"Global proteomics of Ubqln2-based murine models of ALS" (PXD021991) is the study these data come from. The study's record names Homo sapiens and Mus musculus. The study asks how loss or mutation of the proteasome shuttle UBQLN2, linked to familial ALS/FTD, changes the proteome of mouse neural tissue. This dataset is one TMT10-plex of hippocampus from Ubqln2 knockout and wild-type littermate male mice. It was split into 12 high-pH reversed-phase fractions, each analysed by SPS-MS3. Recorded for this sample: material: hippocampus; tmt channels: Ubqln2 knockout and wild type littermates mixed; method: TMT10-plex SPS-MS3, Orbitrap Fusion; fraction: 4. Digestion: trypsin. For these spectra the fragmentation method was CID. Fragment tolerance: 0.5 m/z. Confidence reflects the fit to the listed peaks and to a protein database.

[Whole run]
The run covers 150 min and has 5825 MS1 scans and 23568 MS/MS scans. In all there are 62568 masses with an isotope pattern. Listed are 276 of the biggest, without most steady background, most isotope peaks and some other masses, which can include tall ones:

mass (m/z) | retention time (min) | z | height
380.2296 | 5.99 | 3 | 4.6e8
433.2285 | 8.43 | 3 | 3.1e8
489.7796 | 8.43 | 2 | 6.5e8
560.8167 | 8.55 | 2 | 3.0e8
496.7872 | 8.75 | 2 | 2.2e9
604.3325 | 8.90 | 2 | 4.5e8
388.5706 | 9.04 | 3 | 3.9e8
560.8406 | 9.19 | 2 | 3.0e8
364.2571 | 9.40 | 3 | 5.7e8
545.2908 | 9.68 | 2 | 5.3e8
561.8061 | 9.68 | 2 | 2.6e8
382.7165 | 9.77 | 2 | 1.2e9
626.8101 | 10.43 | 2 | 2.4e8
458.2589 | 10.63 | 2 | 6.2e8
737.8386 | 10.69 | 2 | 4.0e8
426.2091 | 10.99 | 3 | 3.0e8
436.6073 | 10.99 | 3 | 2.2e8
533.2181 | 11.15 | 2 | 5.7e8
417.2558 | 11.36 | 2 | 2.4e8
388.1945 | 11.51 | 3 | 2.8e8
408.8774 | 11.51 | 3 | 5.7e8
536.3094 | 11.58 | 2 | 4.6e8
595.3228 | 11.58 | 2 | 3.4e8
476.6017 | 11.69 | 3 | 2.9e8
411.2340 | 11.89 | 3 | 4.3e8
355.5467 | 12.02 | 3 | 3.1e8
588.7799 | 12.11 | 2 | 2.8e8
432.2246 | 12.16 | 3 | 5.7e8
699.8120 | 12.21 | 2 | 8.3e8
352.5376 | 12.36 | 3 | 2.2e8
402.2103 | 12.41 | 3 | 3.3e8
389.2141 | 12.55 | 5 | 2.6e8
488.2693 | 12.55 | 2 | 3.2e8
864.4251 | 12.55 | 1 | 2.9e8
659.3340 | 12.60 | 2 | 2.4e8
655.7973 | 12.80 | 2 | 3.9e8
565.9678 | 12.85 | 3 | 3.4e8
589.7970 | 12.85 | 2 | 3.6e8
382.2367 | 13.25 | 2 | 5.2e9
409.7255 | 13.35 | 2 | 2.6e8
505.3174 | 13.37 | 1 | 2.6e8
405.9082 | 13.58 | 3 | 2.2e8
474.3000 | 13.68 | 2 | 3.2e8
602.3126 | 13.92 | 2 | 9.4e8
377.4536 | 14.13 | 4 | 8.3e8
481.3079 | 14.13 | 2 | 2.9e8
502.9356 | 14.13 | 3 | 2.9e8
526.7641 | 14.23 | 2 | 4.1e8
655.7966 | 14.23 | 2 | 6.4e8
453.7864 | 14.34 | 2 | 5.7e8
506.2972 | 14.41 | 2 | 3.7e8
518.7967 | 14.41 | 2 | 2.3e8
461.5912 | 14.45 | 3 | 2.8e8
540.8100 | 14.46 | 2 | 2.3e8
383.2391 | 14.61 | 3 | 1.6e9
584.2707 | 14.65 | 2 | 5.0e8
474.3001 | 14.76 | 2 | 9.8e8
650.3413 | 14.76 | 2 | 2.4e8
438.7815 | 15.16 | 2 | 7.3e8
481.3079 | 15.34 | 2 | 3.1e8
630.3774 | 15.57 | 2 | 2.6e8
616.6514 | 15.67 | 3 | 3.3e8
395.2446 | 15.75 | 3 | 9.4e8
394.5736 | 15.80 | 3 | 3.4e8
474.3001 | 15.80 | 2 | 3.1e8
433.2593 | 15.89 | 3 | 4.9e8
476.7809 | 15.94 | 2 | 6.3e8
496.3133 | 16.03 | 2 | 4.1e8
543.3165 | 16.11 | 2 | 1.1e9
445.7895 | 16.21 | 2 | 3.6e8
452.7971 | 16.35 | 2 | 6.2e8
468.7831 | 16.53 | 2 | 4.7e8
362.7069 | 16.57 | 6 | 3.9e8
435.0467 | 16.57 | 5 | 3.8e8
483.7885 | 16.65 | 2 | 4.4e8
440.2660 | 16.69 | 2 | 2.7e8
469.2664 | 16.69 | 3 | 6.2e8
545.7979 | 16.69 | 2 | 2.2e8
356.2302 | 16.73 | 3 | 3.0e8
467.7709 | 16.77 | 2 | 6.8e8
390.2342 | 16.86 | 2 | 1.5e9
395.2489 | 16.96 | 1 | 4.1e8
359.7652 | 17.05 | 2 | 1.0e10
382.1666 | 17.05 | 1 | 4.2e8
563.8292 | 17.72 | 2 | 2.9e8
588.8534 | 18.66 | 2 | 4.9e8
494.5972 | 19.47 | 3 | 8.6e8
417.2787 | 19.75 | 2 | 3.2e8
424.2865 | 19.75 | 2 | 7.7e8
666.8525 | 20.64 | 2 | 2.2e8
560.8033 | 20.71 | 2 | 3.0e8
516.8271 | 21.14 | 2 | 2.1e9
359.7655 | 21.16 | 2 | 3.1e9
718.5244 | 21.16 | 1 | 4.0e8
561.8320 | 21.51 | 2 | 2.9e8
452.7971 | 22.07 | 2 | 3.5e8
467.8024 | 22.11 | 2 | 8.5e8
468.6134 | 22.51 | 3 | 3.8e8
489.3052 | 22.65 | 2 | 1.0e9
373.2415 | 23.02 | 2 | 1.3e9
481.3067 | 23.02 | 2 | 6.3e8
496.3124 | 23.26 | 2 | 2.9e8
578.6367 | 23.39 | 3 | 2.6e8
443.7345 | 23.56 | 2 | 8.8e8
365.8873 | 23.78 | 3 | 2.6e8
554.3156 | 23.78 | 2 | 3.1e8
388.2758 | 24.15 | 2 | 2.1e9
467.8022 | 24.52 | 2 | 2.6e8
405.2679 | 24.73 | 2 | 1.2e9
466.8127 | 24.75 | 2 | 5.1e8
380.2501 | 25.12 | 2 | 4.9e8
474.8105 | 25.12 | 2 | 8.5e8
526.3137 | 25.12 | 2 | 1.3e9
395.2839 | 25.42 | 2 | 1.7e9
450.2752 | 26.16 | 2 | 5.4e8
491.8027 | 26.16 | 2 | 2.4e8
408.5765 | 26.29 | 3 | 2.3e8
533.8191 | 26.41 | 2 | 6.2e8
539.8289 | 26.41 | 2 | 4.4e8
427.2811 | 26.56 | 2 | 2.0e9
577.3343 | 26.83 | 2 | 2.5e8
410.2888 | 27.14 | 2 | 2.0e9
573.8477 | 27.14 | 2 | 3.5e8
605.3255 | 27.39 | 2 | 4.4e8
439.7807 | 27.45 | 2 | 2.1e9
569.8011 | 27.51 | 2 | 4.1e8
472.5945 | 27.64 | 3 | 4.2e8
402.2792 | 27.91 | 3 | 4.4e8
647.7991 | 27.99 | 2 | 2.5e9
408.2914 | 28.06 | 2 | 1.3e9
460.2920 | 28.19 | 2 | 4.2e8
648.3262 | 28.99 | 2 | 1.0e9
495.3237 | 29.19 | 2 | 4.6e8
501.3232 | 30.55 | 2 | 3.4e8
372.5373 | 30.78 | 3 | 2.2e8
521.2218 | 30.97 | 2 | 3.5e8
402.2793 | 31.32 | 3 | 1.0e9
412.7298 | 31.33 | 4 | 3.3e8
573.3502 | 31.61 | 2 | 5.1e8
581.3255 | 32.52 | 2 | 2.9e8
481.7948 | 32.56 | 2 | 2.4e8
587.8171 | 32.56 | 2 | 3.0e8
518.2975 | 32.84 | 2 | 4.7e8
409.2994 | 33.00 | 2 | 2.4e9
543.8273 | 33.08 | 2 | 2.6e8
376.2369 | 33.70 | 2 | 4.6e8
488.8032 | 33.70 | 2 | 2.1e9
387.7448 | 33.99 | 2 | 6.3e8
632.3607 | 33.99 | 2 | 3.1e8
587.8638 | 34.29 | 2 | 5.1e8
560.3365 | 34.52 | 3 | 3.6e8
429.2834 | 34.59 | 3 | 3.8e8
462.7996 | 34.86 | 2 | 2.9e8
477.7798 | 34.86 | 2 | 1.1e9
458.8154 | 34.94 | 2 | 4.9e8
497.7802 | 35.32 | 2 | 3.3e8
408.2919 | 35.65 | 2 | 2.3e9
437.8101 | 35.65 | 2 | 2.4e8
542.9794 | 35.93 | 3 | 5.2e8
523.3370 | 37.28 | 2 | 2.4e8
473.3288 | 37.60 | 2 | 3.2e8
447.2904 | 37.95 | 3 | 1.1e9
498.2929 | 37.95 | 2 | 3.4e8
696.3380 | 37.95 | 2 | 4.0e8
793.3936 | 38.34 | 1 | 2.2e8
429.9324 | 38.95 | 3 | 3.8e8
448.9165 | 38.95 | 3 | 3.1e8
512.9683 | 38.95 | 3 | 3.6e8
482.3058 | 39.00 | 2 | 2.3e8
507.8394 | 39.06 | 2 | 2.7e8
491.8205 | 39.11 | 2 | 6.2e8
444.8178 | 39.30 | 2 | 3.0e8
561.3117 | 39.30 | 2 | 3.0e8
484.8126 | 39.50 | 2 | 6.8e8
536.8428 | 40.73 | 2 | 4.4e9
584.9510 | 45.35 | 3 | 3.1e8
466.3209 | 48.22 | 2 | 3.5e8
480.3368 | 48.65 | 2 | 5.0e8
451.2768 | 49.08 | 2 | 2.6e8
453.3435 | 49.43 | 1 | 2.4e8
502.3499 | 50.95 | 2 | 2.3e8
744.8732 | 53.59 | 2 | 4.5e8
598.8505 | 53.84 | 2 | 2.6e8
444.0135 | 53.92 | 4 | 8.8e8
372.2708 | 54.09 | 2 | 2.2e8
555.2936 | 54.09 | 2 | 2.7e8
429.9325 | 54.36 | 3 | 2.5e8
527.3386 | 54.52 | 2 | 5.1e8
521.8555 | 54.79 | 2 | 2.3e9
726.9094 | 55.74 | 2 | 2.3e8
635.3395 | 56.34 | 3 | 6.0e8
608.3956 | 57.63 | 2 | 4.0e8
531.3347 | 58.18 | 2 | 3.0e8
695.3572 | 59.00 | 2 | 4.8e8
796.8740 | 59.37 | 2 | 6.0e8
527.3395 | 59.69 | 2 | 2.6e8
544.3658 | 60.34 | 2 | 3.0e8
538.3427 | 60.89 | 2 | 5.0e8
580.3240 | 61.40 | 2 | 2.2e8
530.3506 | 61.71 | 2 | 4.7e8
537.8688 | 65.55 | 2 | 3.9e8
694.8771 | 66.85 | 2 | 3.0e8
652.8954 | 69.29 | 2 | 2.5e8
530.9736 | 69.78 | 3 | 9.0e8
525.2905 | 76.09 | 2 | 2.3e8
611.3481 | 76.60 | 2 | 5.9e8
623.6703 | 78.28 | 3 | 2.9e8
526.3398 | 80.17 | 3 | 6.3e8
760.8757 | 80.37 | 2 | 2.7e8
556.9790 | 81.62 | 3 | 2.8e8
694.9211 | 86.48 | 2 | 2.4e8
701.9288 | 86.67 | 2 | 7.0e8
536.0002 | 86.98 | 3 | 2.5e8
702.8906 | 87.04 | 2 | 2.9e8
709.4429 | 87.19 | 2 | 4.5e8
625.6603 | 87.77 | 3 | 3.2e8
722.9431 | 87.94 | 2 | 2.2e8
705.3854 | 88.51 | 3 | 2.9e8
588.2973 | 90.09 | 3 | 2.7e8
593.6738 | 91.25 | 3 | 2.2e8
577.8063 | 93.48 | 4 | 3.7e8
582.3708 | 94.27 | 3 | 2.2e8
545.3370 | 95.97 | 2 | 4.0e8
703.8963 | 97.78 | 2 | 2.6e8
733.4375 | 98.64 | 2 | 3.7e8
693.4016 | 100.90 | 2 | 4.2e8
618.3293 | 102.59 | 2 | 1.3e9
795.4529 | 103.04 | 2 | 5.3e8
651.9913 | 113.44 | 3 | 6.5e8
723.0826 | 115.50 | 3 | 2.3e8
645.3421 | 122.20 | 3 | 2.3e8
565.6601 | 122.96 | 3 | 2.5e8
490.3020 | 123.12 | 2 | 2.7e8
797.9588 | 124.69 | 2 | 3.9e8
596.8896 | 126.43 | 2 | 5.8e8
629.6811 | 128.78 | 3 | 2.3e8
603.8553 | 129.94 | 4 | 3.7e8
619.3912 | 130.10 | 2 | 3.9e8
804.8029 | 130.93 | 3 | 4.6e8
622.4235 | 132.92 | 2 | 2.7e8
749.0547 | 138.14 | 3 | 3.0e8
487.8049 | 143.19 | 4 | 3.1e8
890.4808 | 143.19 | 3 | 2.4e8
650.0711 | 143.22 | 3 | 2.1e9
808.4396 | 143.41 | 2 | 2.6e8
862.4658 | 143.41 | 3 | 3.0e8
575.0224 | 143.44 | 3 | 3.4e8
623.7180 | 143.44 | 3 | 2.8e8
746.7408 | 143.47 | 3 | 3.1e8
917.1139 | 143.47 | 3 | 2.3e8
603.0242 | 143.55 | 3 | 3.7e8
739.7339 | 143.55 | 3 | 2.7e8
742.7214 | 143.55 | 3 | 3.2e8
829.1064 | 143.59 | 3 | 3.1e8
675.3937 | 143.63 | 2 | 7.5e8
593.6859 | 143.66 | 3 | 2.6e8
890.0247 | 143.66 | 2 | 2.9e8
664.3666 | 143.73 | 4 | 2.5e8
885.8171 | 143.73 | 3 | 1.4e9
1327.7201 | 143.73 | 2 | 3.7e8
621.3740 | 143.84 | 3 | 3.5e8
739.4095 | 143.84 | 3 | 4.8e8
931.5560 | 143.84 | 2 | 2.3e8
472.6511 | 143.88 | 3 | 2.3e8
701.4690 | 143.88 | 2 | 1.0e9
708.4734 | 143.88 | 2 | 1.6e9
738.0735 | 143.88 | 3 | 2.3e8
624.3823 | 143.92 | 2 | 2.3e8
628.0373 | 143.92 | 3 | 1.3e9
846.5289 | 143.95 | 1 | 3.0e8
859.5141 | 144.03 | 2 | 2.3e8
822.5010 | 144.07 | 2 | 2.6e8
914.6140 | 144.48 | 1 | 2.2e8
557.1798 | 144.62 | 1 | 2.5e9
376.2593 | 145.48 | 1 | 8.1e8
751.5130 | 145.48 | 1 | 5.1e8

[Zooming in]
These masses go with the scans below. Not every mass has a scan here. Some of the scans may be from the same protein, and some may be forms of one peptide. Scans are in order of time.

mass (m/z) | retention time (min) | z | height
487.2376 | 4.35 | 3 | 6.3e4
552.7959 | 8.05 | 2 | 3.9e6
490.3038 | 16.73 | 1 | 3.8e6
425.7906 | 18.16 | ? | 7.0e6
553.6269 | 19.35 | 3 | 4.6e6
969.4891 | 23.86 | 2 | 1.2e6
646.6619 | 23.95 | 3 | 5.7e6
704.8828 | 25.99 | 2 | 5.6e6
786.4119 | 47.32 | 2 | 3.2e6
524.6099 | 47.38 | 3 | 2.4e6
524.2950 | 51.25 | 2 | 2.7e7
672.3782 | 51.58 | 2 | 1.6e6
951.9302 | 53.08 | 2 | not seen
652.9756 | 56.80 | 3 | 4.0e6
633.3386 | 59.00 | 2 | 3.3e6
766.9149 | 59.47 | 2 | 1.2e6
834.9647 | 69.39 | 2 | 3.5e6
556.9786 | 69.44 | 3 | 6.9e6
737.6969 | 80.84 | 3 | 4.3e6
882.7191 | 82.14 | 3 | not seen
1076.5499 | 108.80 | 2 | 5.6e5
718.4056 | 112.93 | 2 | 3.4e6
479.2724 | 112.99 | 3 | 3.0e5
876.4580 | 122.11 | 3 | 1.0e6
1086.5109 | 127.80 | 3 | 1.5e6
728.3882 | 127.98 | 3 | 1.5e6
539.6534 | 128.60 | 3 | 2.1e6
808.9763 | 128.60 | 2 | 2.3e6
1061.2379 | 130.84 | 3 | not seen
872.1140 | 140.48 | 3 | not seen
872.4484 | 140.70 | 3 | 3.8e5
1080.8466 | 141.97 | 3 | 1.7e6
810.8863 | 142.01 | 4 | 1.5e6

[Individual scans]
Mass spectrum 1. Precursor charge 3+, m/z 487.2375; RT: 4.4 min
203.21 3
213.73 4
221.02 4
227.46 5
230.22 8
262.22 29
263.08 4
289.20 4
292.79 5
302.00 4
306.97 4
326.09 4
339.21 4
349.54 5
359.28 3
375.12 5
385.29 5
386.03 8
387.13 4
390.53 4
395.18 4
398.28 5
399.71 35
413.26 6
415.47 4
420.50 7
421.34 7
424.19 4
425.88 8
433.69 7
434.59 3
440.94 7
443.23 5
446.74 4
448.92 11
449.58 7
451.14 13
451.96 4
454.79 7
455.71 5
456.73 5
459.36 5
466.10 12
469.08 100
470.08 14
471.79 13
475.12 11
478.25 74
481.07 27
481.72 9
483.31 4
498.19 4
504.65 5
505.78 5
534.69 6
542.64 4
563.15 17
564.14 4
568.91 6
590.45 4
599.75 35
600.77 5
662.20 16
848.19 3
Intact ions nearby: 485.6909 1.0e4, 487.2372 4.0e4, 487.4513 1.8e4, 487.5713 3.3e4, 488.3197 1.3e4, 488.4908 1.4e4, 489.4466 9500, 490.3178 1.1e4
ID: (tmt)-SHSAGEVGEDSR (confidence 95%)
Source protein: E3 ubiquitin-protein ligase HECW2 (Hecw2, Q6I6G8)
Assigned peaks:
mz,ion
262.22,y2
289.20,a1
399.71,b6^2+
448.92,b7^2+
451.14,y9-H2O^2+
563.15,y5
564.14,y5 isotope
599.75,b10^2+
662.20,y6
848.19,y8

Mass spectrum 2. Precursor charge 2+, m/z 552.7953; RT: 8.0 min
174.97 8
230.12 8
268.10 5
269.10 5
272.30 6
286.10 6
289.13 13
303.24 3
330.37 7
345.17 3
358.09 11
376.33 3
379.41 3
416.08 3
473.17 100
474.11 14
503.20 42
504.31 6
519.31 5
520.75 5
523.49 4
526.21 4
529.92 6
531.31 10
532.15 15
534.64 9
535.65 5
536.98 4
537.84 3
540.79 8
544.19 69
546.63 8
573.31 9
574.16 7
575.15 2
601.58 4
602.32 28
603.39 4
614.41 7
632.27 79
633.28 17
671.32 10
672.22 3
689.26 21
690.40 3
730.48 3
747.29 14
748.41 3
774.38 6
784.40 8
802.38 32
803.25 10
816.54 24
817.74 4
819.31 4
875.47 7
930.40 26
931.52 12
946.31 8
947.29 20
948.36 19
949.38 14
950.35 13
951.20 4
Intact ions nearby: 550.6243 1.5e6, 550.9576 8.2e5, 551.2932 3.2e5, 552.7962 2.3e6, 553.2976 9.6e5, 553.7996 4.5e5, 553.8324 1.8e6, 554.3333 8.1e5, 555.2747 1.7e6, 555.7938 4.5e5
ID: (tmt)-QDESIQR (confidence 99%)
Source protein: Protein zer-1 homolog (Zer1, Q80ZJ6)
Assigned peaks:
mz,ion
174.97,y1
286.10,y2-NH3
303.24,y2
358.09,b1
416.08,y3
473.17,b2
474.11,b2 isotope
503.20,y4
504.31,y4 isotope
544.19,precursor-H2O^2+
602.32,b3
603.39,b3 isotope
632.27,y5
633.28,y5 isotope
671.32,b4-H2O
689.26,b4
690.40,b4 isotope
747.29,y6
748.41,y6 isotope
774.38,a5
784.40,b5-H2O
802.38,b5
803.25,b5 isotope
930.40,b6
931.52,b6 isotope

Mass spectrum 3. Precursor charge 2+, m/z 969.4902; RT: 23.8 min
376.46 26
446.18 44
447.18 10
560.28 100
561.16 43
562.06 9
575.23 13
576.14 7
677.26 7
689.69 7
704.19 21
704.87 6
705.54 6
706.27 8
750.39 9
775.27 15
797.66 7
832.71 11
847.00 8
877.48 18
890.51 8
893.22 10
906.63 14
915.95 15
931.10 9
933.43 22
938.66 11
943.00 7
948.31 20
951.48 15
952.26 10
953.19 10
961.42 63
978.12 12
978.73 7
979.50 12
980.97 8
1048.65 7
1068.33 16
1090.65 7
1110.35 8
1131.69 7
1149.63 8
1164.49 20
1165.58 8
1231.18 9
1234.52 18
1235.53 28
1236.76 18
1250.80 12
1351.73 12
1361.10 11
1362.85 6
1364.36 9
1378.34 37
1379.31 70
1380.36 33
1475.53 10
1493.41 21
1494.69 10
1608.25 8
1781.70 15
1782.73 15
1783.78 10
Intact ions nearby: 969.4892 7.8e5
ID: (tmt)-TDEEAGQTSTEPSK(tmt) (confidence 99%)
Source protein: Protein zer-1 homolog (Zer1, Q80ZJ6)
Assigned peaks:
mz,ion
446.18,b2
447.18,b2 isotope
560.28,y3
561.16,y3 isotope
575.23,b3
704.19,b4
775.27,b5
877.48,y6
1234.52,y10
1378.34,b11
1475.53,b12

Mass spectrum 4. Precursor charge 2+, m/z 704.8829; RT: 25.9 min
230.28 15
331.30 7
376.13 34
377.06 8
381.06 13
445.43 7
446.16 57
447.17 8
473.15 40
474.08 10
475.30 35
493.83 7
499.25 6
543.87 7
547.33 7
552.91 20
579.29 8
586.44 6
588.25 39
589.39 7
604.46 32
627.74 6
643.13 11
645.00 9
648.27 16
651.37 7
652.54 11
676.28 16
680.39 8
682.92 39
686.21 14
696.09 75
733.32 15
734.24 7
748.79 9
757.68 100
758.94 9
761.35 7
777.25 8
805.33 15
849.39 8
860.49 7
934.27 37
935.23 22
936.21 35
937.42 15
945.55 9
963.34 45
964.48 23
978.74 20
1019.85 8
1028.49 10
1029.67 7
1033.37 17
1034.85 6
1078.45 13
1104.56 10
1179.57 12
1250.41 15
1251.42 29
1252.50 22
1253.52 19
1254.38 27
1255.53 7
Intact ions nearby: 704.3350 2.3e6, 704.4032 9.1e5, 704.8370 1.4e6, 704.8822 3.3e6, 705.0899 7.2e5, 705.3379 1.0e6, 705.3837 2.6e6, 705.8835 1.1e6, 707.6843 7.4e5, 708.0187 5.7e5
ID: (tmt)-TDTEEEVK(tmt) (confidence 99%)
Source protein: Rab GTPase-binding effector protein 1 (Rabep1, O35551)
Assigned peaks:
mz,ion
331.30,b1
376.13,y1
377.06,y1 isotope
446.16,b2
447.17,b2 isotope
475.30,y2
547.33,b3
586.44,y3-H2O
604.46,y3
648.27,a4
676.28,b4
696.09,precursor-H2O^2+
733.32,y4
734.24,y4 isotope
777.25,a5
805.33,b5
934.27,b6
935.23,b6 isotope
963.34,y6
964.48,y6 isotope
1033.37,b7
1078.45,y7

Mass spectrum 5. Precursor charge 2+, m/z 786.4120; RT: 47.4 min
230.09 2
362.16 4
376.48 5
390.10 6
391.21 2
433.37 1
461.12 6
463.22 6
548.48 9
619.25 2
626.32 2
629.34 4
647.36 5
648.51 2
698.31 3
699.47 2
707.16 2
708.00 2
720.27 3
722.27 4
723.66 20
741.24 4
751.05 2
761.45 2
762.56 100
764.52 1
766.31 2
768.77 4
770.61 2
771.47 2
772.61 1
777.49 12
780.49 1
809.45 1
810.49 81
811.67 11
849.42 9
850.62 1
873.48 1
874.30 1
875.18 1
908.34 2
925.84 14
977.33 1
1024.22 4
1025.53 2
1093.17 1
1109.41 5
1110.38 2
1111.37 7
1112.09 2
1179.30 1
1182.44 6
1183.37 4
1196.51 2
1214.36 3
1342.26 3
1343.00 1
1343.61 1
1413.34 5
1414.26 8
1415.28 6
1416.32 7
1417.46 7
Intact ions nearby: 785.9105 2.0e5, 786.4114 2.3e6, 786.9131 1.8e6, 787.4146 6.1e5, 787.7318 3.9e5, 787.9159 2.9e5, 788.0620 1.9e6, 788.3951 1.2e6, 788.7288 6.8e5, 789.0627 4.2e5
ID: (tmt)-C(cam)ASVDSPYSK(tmt) (confidence 99%)
Source protein: Catenin delta-2 (Ctnnd2, O35927)
Assigned peaks:
mz,ion
362.16,a1
376.48,y1
390.10,b1
391.21,b1 isotope
461.12,b2
548.48,b3
626.32,y3
629.34,b4-H2O
647.36,b4
648.51,b4 isotope
723.66,y4
762.56,b5
777.49,precursor-H2O^2+
810.49,y5
811.67,y5 isotope
849.42,b6
908.34,y6-NH3
925.84,y6
1109.41,b8
1110.38,b8 isotope

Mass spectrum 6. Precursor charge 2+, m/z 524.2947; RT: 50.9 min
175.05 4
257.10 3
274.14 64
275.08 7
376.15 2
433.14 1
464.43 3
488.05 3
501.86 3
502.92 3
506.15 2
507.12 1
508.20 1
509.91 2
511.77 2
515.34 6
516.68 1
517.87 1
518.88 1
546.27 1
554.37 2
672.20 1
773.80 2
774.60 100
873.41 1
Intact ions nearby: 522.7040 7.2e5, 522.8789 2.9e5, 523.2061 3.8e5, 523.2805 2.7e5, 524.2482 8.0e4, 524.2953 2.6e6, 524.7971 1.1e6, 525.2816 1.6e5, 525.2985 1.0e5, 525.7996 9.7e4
ID: (tmt)-NMALDVR (confidence 90%)
Source protein: Catenin delta-2 (Ctnnd2, O35927) (or a close relative)
Assigned peaks:
mz,ion
175.05,y1
257.10,y2-NH3
274.14,y2
515.34,precursor-H2O^2+
546.27,b3
774.60,b5
873.41,b6

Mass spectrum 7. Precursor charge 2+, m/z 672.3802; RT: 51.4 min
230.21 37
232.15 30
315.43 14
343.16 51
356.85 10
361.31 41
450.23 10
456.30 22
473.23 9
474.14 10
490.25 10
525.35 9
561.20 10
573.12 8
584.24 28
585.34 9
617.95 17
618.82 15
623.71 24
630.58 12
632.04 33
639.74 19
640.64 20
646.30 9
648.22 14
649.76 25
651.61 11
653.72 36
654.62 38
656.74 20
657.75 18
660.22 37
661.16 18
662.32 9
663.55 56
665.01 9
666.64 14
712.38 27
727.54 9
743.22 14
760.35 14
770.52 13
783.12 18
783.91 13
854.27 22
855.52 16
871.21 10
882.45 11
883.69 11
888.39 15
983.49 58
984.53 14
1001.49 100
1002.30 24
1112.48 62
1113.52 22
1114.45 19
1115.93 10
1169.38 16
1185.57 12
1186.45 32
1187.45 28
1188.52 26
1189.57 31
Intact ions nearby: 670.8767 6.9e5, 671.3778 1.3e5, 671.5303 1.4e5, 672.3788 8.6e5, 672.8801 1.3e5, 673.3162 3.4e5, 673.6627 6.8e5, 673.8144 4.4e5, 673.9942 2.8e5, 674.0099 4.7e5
ID: (tmt)-ILQQAAEEGR (confidence 99%)
Source protein: Necdin (Ndn, P25233)
Assigned peaks:
mz,ion
232.15,y2
343.16,b1
361.31,y3
456.30,b2
490.25,y4
561.20,y5
584.24,b3
585.34,b3 isotope
632.04,y6
663.55,precursor-H2O^2+
712.38,b4
743.22,y7-NH3
760.35,y7
854.27,b6
888.39,y8
983.49,b7
984.53,b7 isotope
1001.49,y9
1002.30,y9 isotope
1112.48,b8
1113.52,b8 isotope
1169.38,b9

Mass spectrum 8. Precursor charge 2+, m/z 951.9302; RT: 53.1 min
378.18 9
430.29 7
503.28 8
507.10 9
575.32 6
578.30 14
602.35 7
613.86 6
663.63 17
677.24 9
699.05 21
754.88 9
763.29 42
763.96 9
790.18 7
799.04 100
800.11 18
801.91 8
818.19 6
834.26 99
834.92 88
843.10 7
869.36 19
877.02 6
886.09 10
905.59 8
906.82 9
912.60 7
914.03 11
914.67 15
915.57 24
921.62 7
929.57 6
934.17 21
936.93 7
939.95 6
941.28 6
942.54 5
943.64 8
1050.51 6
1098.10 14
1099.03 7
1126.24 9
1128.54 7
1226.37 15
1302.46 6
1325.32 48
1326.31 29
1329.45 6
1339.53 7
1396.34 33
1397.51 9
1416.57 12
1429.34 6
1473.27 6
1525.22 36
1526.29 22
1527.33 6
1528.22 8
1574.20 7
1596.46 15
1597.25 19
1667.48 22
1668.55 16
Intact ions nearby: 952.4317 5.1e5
ID: (tmt)-AEGPPQC(cam)EQVAEAAC(cam)G (confidence 99%)
Source protein: Tyrosine-protein kinase ZAP-70 (Zap70, P43404)
Assigned peaks:
mz,ion
507.10,y5
677.24,y7
934.17,y9
941.28,a7
943.64,precursor-NH3^2+
1098.10,b8
1099.03,b8 isotope
1226.37,b9
1325.32,b10
1326.31,b10 isotope
1396.34,b11
1397.51,b11 isotope
1473.27,y14
1525.22,b12
1526.29,b12 isotope
1596.46,b13
1667.48,b14
1668.55,b14 isotope

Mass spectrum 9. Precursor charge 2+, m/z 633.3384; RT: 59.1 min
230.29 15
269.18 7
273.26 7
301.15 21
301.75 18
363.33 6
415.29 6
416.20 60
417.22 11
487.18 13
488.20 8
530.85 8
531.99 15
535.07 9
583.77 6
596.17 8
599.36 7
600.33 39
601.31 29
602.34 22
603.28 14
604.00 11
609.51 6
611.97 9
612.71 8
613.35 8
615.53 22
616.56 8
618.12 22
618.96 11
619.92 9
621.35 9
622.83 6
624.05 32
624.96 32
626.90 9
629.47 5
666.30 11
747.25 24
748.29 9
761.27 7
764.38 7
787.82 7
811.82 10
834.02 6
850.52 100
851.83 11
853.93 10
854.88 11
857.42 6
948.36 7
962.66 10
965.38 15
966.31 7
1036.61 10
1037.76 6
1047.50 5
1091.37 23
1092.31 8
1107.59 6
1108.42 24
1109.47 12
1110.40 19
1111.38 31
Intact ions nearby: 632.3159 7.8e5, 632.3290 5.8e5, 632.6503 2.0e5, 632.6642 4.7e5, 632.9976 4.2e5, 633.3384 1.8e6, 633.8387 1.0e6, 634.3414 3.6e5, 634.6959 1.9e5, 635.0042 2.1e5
ID: (tmt)-ADAIFSQER (confidence 99%)
Source protein: Aryl hydrocarbon receptor nuclear translocator 2 (Arnt2, Q61324)
Assigned peaks:
mz,ion
273.26,a1
301.15,b1
416.20,b2
417.22,b2 isotope
487.18,b3
600.33,b4
624.05,precursor-H2O^2+
666.30,y5
747.25,b5
748.29,b5 isotope
761.27,y6-H2O
850.52,y7
948.36,y8-NH3
965.38,y8
966.31,y8 isotope
1091.37,b8
1092.31,b8 isotope

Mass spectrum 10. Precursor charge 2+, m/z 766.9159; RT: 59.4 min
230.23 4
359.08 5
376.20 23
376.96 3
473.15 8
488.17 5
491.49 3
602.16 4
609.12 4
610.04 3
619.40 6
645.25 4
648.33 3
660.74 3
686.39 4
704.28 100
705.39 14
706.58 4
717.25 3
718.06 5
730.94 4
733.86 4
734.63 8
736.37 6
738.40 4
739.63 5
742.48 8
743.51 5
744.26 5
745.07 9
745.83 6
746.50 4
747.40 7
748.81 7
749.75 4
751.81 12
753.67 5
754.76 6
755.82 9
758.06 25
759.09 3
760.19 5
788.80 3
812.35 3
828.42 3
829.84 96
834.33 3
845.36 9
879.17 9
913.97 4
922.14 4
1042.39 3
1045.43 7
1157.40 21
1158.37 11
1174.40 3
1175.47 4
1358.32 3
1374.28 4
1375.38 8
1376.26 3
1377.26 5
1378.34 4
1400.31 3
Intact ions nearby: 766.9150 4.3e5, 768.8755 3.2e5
ID: (tmt)-EETDPLQDK(tmt) (confidence 99%)
Source protein: Protein FAM210A (Fam210a, Q8BGY7)
Assigned peaks:
mz,ion
376.20,y1
488.17,b2
619.40,y3
686.39,b4-H2O
704.28,b4
705.39,b4 isotope
758.06,precursor-H2O^2+
812.35,y5-NH3
829.84,y5
1042.39,b7
1045.43,y7
1157.40,b8
1158.37,b8 isotope

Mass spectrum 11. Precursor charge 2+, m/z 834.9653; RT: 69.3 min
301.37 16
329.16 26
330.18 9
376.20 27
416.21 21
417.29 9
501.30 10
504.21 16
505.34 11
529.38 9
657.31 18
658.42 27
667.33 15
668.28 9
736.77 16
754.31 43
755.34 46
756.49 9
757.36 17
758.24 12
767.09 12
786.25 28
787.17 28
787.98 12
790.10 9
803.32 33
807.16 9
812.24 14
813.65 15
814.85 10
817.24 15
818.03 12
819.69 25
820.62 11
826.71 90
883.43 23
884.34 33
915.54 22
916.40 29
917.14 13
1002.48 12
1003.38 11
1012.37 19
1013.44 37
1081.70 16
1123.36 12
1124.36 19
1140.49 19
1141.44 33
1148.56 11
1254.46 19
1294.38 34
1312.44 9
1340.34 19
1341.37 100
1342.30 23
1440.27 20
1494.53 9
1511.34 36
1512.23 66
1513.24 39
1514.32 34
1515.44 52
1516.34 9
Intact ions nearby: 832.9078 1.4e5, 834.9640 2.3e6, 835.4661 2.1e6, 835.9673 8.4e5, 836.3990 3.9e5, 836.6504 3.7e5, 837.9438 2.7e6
ID: (tmt)-VSLQEESYQK(tmt) (confidence 99%)
Source protein: Phosphodiesterase (Pde4b, B1AWC9)
Assigned peaks:
mz,ion
329.16,b1
376.20,y1
416.21,b2
501.30,a3
504.21,y2
529.38,b3
657.31,b4
667.33,y3
754.31,y4
786.25,b5
826.71,precursor-NH3^2+
883.43,y5
915.54,b6
1002.48,b7
1012.37,y6
1140.49,y7
1148.56,b8-NH3

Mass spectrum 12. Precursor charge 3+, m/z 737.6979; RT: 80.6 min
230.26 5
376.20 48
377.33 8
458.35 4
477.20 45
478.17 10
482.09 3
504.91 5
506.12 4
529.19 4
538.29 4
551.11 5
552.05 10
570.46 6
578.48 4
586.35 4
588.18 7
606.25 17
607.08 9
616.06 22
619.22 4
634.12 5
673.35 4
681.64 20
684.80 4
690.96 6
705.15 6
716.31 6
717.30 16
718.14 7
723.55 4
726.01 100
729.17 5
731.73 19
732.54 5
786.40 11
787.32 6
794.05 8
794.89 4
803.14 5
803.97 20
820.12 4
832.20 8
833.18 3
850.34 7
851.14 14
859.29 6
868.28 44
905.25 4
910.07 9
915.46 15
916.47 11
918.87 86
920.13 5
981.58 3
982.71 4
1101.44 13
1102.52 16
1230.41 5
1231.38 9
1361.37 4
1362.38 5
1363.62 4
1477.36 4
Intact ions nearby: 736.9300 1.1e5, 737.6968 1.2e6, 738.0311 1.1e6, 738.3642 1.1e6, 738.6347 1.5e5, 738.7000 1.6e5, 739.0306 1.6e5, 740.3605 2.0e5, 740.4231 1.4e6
ID: (tmt)-VQESLEGEEMDEETK(tmt) (confidence 99%)
Source protein: Zinc finger FYVE domain-containing protein 1 (Zfyve1, Q810J8)
Assigned peaks:
mz,ion
376.20,y1
377.33,y1 isotope
477.20,y2
478.17,y2 isotope
551.11,b8^2+
586.35,b3
588.18,y3-H2O
606.25,y3
616.06,b9^2+
673.35,b4
681.64,b10^2+
717.30,y4-H2O
718.14,y4-H2O isotope
731.73,precursor-H2O^3+
786.40,b5
787.32,b5 isotope
850.34,y5
868.28,b13^2+
915.46,b6
916.47,b6 isotope
918.87,b14^2+
1101.44,b8
1230.41,b9

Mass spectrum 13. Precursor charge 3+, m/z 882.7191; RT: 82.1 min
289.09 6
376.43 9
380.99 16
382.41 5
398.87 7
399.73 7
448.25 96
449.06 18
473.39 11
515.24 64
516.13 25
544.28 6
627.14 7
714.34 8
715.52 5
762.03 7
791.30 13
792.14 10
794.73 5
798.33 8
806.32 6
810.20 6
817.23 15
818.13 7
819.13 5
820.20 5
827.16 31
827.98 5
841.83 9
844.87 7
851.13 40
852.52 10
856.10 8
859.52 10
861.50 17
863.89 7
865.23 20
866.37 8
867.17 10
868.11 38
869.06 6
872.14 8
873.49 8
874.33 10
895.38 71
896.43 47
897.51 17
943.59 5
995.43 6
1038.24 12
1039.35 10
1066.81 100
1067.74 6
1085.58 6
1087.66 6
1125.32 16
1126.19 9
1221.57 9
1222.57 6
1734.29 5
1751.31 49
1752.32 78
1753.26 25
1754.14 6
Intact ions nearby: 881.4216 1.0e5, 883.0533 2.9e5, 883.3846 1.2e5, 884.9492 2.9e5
ID: (tmt)-SENAC(cam)SC(cam)SPDADEVPPWPENR (confidence 90%)
Source protein: Nuclear pore complex protein Nup153 (Nup153, E9Q3G8)
Assigned peaks:
mz,ion
399.73,y6^2+
448.25,y7^2+
515.24,y4
516.13,y4 isotope
791.30,b5
798.33,y6
827.16,b13^2+
867.17,b14-H2O^2+
895.38,y7
896.43,y7 isotope
1038.24,b7
1039.35,b7 isotope
1066.81,b17^2+
1125.32,b8
1126.19,b8 isotope
1221.57,y10-NH3

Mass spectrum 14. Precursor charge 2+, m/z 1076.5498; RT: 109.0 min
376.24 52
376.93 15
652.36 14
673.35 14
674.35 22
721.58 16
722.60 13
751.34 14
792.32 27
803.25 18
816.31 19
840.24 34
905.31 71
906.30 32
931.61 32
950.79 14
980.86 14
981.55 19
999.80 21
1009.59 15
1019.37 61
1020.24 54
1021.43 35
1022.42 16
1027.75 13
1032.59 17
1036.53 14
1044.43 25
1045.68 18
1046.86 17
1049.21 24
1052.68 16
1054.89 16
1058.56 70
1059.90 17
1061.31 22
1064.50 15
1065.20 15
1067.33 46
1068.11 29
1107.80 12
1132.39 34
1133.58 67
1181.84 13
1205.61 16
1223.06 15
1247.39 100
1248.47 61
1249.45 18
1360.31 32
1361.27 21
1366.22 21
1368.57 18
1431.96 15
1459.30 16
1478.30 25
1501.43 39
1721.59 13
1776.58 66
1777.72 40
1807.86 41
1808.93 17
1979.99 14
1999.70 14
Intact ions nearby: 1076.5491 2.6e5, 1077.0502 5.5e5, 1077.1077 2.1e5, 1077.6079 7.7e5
ID: (tmt)-DSLEETDIDIATEDK(tmt) (confidence 99%)
Source protein: Phosphodiesterase (Pde4b, B1AWC9)
Assigned peaks:
mz,ion
376.24,y1
674.35,b4
792.32,y5
803.25,b5
905.31,y6
906.30,y6 isotope
1019.37,b7
1067.33,precursor-H2O^2+
1132.39,b8
1133.58,y8
1247.39,b9
1248.47,y9
1249.45,y9 isotope
1360.31,b10
1361.27,b10 isotope
1776.58,b14
1777.72,b14 isotope
1807.86,y14
1808.93,y14 isotope

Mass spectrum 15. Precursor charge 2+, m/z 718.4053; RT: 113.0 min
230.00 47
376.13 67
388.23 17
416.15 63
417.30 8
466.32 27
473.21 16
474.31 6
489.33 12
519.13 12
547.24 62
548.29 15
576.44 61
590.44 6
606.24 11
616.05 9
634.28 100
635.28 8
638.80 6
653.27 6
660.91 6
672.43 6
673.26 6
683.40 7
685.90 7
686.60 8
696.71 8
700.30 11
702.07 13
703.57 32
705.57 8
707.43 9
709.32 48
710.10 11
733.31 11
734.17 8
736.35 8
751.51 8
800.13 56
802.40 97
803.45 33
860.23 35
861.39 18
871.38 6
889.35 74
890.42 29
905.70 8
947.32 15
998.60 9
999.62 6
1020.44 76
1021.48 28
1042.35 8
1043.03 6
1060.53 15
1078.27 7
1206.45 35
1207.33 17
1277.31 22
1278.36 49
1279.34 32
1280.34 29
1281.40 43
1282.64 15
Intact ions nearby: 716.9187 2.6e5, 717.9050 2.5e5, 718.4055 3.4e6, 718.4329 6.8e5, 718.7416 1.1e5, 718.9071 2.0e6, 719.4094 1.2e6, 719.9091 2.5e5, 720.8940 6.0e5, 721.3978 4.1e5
ID: (tmt)-WMSPESLK(tmt) (confidence 99%)
Source protein: Insulin-like growth factor 1 receptor (Igf1r, Q60751) (or a close relative)
Assigned peaks:
mz,ion
376.13,y1
388.23,a1
416.15,b1
417.30,b1 isotope
489.33,y2
519.13,a2
547.24,b2
548.29,b2 isotope
576.44,y3
606.24,a3
616.05,b3-H2O
634.28,b3
635.28,b3 isotope
705.57,y4
709.32,precursor-H2O^2+
802.40,y5
803.45,y5 isotope
860.23,b5
861.39,b5 isotope
871.38,y6-H2O
889.35,y6
890.42,y6 isotope
947.32,b6
1020.44,y7
1021.48,y7 isotope
1042.35,b7-H2O
1060.53,b7

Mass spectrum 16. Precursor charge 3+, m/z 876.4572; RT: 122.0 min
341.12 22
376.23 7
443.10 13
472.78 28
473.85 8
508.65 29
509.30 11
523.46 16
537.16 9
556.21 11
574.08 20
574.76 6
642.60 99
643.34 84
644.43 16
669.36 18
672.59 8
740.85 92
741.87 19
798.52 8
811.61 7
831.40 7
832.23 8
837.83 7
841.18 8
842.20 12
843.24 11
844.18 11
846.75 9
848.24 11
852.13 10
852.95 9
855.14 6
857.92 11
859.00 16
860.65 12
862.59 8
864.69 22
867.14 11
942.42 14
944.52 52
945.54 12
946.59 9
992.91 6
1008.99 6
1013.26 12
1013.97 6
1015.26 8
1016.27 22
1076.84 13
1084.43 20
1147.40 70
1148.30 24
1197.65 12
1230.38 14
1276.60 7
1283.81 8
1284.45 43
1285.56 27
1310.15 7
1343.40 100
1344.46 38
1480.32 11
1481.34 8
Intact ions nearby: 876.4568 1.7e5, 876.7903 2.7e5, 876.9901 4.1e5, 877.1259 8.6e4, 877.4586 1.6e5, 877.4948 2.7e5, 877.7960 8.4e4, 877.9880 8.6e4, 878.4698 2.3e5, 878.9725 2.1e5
ID: (tmt)-QSGAAPFGAMPVPDQPPSASEK(tmt) (confidence 90%)
Source protein: Catenin delta-2 (Ctnnd2, O35927)
Assigned peaks:
mz,ion
376.23,y1
472.78,y7^2+
556.21,b4-NH3
642.60,y10^2+
672.59,b12^2+
740.85,y12^2+
842.20,b15^2+ or y14^2+
944.52,y7
945.54,y7 isotope
992.91,y17^2+
1016.27,b9
1147.40,b10
1148.30,b10 isotope
1284.45,y10
1285.56,y10 isotope
1343.40,b12
1344.46,b12 isotope

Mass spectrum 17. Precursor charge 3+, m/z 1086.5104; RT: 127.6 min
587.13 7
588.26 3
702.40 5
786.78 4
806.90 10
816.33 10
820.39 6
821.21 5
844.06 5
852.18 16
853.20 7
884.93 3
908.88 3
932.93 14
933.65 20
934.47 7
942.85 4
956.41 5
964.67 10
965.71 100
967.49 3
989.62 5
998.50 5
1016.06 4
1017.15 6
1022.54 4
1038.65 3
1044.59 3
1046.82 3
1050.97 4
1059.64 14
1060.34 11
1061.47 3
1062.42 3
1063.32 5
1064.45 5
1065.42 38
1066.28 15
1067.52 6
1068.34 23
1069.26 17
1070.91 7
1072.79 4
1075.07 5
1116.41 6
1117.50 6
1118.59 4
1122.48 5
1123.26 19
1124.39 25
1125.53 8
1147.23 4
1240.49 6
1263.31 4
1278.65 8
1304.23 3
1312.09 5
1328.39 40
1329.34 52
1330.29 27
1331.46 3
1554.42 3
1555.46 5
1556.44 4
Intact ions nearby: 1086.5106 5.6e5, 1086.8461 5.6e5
ID: none found

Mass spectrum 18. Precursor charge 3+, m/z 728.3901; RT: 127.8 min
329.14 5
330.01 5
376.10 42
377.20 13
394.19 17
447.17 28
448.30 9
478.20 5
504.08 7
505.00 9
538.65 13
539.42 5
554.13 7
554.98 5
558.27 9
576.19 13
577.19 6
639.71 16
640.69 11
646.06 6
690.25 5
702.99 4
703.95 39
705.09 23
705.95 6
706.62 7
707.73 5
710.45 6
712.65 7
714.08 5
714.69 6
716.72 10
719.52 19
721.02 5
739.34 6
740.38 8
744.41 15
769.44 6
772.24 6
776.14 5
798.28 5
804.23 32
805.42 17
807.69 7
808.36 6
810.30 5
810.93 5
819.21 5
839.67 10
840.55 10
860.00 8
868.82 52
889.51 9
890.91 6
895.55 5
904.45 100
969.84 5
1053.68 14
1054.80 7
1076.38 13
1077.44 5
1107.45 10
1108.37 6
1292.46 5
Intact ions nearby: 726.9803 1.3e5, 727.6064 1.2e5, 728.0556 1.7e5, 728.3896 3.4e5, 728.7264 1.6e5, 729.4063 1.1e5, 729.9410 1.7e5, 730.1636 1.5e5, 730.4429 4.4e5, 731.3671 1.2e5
ID: (tmt)-M(ox)QDGNVDASQ(deam)SK(tmt)AK(tmt) (confidence 45%); else (tmt)-M(ox)QDGN(deam)VDASQSK(tmt)AK(tmt) (confidence 30%); else (tmt)-M(ox)Q(deam)DGNVDASQSK(tmt)AK(tmt) (confidence 10%)
Localization is not certain.
Source protein: Plasma membrane calcium-transporting ATPase 2 (ATP2B2, Q01814, Homo sapiens)
Assigned peaks (best match):
mz,ion
376.10,y1
377.20,y1 isotope
447.17,y2
448.30,y2 isotope
505.00,b2
538.65,b8^2+
690.25,b11^2+
804.23,y3
805.42,y3 isotope
839.67,y12^2+
860.00,b12-H2O^2+
868.82,b12^2+
904.45,b13^2+
1076.38,b8
1077.44,b8 isotope
1107.45,y6
1108.37,y6 isotope
1292.46,b10

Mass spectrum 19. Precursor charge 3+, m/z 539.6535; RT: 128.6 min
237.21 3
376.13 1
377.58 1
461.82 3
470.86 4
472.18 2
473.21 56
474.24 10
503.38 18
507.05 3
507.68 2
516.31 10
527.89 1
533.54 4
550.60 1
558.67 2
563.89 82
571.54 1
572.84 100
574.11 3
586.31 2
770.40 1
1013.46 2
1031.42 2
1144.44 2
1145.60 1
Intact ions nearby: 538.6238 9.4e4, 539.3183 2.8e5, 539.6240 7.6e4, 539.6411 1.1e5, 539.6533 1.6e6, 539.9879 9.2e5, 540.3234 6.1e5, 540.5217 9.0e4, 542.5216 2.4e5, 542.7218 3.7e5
ID: (tmt)-LDQLAC(cam)TLPK(tmt) (confidence 95%)
Source protein: Leucine-rich repeat and transmembrane domain-containing protein 2 (Lrtm2, Q8BGX3)
Assigned peaks:
mz,ion
237.21,y2^2+
376.13,y1
473.21,y2
474.24,y2 isotope
516.31,y7^2+ or b7^2+
533.54,precursor-H2O^3+
563.89,b8-H2O^2+
572.84,b8^2+
770.40,b5
1144.44,b8
1145.60,b8 isotope

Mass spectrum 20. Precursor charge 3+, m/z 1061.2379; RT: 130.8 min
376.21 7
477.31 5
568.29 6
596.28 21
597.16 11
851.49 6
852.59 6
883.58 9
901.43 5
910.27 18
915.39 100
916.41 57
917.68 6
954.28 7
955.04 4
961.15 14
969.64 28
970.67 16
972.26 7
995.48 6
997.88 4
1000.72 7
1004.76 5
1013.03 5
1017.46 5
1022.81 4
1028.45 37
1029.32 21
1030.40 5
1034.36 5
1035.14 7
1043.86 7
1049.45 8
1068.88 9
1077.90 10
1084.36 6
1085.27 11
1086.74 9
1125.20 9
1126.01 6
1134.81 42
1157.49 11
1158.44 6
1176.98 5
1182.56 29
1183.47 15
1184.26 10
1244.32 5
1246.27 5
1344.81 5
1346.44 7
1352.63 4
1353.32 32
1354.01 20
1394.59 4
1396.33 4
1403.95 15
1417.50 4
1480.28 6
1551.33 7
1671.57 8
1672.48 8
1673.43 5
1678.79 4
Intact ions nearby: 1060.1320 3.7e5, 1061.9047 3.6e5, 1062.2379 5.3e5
ID: (tmt)-LGPVPSATTEPAEAQSATSELPQNVTK(tmt) (confidence 90%)
Source protein: RNA-binding protein 26 (Rbm26, Q6NZN0)
Assigned peaks:
mz,ion
376.21,y1
477.31,y2
568.29,a4
596.28,b4
597.16,b4 isotope
851.49,b7
883.58,b16^2+
910.27,b17-H2O^2+ or b17-NH3^2+
915.39,y6
969.64,b18^2+
1013.03,b19^2+
1028.45,y7
1029.32,y7 isotope
1068.88,b20-H2O^2+ or b20-NH3^2+
1077.90,b20^2+
1125.20,b21-H2O^2+
1157.49,y8
1158.44,y8 isotope
1182.56,b10
1183.47,b10 isotope
1353.32,b25^2+
1394.59,b26-H2O^2+
1403.95,b26^2+
1678.79,b15

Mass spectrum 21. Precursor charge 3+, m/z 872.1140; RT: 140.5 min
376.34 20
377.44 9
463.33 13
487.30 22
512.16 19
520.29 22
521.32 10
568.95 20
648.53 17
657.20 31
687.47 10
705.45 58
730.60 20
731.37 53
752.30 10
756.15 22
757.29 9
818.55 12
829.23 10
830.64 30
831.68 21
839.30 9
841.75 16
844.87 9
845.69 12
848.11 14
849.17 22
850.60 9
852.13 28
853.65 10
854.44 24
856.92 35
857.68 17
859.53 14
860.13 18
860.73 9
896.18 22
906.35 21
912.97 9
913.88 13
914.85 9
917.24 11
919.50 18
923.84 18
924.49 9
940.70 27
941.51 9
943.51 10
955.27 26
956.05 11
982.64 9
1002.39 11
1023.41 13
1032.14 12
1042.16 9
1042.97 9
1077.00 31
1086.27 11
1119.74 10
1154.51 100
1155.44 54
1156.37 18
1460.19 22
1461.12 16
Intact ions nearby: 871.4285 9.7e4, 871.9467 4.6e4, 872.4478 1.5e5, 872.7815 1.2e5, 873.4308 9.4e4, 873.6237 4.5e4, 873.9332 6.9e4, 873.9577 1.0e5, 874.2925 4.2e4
ID: (tmt)-AWPPAGMTIPEEDADVGQGSK(tmt) (confidence 99%)
Source protein: Aryl hydrocarbon receptor nuclear translocator 2 (Arnt2, Q61324)
Assigned peaks:
mz,ion
376.34,y1
463.33,y2
487.30,b2
520.29,y3
521.32,y3 isotope
648.53,y4
705.45,y5
919.50,y7
1077.00,b19^2+
1154.51,b9
1155.44,b9 isotope

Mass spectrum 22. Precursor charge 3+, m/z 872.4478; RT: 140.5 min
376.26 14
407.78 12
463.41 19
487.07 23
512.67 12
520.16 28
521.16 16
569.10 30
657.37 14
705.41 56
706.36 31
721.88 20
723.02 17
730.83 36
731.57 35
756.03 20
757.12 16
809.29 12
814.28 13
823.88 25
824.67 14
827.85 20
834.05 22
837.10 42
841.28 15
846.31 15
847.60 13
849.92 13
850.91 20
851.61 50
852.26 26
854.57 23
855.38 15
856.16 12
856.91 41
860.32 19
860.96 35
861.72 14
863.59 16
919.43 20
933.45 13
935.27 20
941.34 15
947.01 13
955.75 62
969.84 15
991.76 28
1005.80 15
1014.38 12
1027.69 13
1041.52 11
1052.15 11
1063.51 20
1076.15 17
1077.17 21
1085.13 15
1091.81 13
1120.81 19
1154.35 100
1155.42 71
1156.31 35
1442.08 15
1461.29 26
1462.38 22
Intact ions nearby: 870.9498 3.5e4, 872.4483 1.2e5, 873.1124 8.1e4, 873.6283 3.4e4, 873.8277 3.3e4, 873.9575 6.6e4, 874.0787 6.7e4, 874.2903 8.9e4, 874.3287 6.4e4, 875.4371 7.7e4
ID: (tmt)-AWPPAGMTIPEEDADVGQGSK(tmt) picked at isotope +1 (confidence 90%)
Source protein: Aryl hydrocarbon receptor nuclear translocator 2 (Arnt2, Q61324)
Assigned peaks:
mz,ion
376.26,y1
463.41,y2
487.07,b2
520.16,y3
705.41,y5
706.36,y5 isotope
730.83,y12^2+
809.29,b6
919.43,y7
955.75,b16^2+
1041.52,b8
1154.35,b9
1155.42,b9 isotope

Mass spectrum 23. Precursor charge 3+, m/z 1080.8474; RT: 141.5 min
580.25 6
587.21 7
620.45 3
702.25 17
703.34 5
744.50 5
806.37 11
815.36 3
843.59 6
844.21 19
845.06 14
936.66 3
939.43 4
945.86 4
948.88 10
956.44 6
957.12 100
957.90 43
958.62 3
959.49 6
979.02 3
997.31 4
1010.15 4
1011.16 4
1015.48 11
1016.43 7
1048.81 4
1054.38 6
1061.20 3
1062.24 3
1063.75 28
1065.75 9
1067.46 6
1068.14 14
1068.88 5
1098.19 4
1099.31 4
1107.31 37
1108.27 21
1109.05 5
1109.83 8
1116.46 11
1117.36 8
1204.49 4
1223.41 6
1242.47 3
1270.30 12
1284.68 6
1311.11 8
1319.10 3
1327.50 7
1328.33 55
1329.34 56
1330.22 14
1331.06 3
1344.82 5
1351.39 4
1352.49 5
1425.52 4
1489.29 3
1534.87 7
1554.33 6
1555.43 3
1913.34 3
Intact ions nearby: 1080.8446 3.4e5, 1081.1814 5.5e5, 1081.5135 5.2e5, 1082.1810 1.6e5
ID: (tmt)-ELDDISLTPDPEPTHEDPNYLMANER (confidence 99%)
Source protein: Protein RUFY3 (Rufy3, Q9D394)
Assigned peaks:
mz,ion
587.21,b3
702.25,b4
703.34,b4 isotope
815.36,b5
844.21,y14^2+
957.12,y16^2+
1015.48,b7
1016.43,b7 isotope
1067.46,b17^2+
1107.31,y9
1108.27,y9 isotope
1116.46,b8
1117.36,b8 isotope
1270.30,y22^2+
1311.11,b21^2+
1327.50,y23^2+
1351.39,y11
1425.52,b11

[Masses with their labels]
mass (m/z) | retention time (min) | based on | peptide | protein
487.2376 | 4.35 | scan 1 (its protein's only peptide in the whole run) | (tmt)-SHSAGEVGEDSR | Hecw2 (rests on one peptide)
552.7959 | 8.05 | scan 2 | (tmt)-QDESIQR | Zer1
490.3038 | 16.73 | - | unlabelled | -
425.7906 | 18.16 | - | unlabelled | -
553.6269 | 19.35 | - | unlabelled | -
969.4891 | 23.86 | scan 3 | (tmt)-TDEEAGQTSTEPSK(tmt) | Zer1
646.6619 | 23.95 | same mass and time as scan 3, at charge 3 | (tmt)-TDEEAGQTSTEPSK(tmt) | Zer1
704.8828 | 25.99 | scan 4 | (tmt)-TDTEEEVK(tmt) | Rabep1
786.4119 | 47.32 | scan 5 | (tmt)-C(cam)ASVDSPYSK(tmt) | Ctnnd2
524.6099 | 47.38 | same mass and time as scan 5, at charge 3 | (tmt)-C(cam)ASVDSPYSK(tmt) | Ctnnd2
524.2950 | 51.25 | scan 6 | (tmt)-NMALDVR | Ctnnd2 (or a close relative)
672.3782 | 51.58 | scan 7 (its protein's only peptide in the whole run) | (tmt)-ILQQAAEEGR | Ndn (rests on one peptide)
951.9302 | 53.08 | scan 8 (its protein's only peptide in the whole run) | (tmt)-AEGPPQC(cam)EQVAEAAC(cam)G | Zap70 (rests on one peptide)
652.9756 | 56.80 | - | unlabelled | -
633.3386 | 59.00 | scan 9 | (tmt)-ADAIFSQER | Arnt2
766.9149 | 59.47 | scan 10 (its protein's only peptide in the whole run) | (tmt)-EETDPLQDK(tmt) | Fam210a (rests on one peptide)
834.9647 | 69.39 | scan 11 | (tmt)-VSLQEESYQK(tmt) | Pde4b
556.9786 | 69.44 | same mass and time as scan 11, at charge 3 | (tmt)-VSLQEESYQK(tmt) | Pde4b
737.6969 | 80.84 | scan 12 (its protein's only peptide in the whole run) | (tmt)-VQESLEGEEMDEETK(tmt) | Zfyve1 (rests on one peptide)
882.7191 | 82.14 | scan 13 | (tmt)-SENAC(cam)SC(cam)SPDADEVPPWPENR | Nup153
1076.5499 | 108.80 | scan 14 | (tmt)-DSLEETDIDIATEDK(tmt) | Pde4b
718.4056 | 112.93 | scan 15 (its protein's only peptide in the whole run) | (tmt)-WMSPESLK(tmt) | Igf1r (or a close relative) (rests on one peptide)
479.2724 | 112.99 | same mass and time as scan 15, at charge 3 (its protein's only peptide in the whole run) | (tmt)-WMSPESLK(tmt) | Igf1r (or a close relative) (rests on one peptide)
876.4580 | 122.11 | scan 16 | (tmt)-QSGAAPFGAMPVPDQPPSASEK(tmt) | Ctnnd2
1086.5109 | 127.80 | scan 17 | unlabelled | -
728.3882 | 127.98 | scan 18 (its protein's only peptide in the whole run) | (tmt)-M(ox)QDGNVDASQ(deam)SK(tmt)AK(tmt) (site uncertain) | ATP2B2 (rests on one peptide)
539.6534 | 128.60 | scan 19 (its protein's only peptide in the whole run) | (tmt)-LDQLAC(cam)TLPK(tmt) | Lrtm2 (rests on one peptide)
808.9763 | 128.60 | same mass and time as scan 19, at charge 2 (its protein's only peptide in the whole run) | (tmt)-LDQLAC(cam)TLPK(tmt) | Lrtm2 (rests on one peptide)
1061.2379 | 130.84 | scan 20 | (tmt)-LGPVPSATTEPAEAQSATSELPQNVTK(tmt) | Rbm26
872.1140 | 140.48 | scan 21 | (tmt)-AWPPAGMTIPEEDADVGQGSK(tmt) | Arnt2
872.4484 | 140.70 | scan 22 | (tmt)-AWPPAGMTIPEEDADVGQGSK(tmt) picked at isotope +1 | Arnt2
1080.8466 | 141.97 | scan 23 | (tmt)-ELDDISLTPDPEPTHEDPNYLMANER | Rufy3
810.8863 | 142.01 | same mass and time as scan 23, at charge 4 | (tmt)-ELDDISLTPDPEPTHEDPNYLMANER | Rufy3

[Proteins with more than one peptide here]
- Scans 2 and 3: 2 peptides of Protein zer-1 homolog (Zer1, Q80ZJ6). These scans cover residues 313-326 and 504-510 of its 779 residues.
- Scans 5, 6 and 16: 3 peptides of Catenin delta-2 (Ctnnd2, O35927). These scans cover residues 6-27, 506-515 and 940-946 of its 1247 residues. 1 of the peptides could also come from a close relative.
- Scans 9, 21 and 22: 2 peptides of Aryl hydrocarbon receptor nuclear translocator 2 (Arnt2, Q61324). These scans cover residues 288-308 and 483-491 of its 712 residues.
- Scans 11 and 14: 2 peptides of Phosphodiesterase (Pde4b, B1AWC9). These scans cover residues 208-217 and 717-731 of its 736 residues.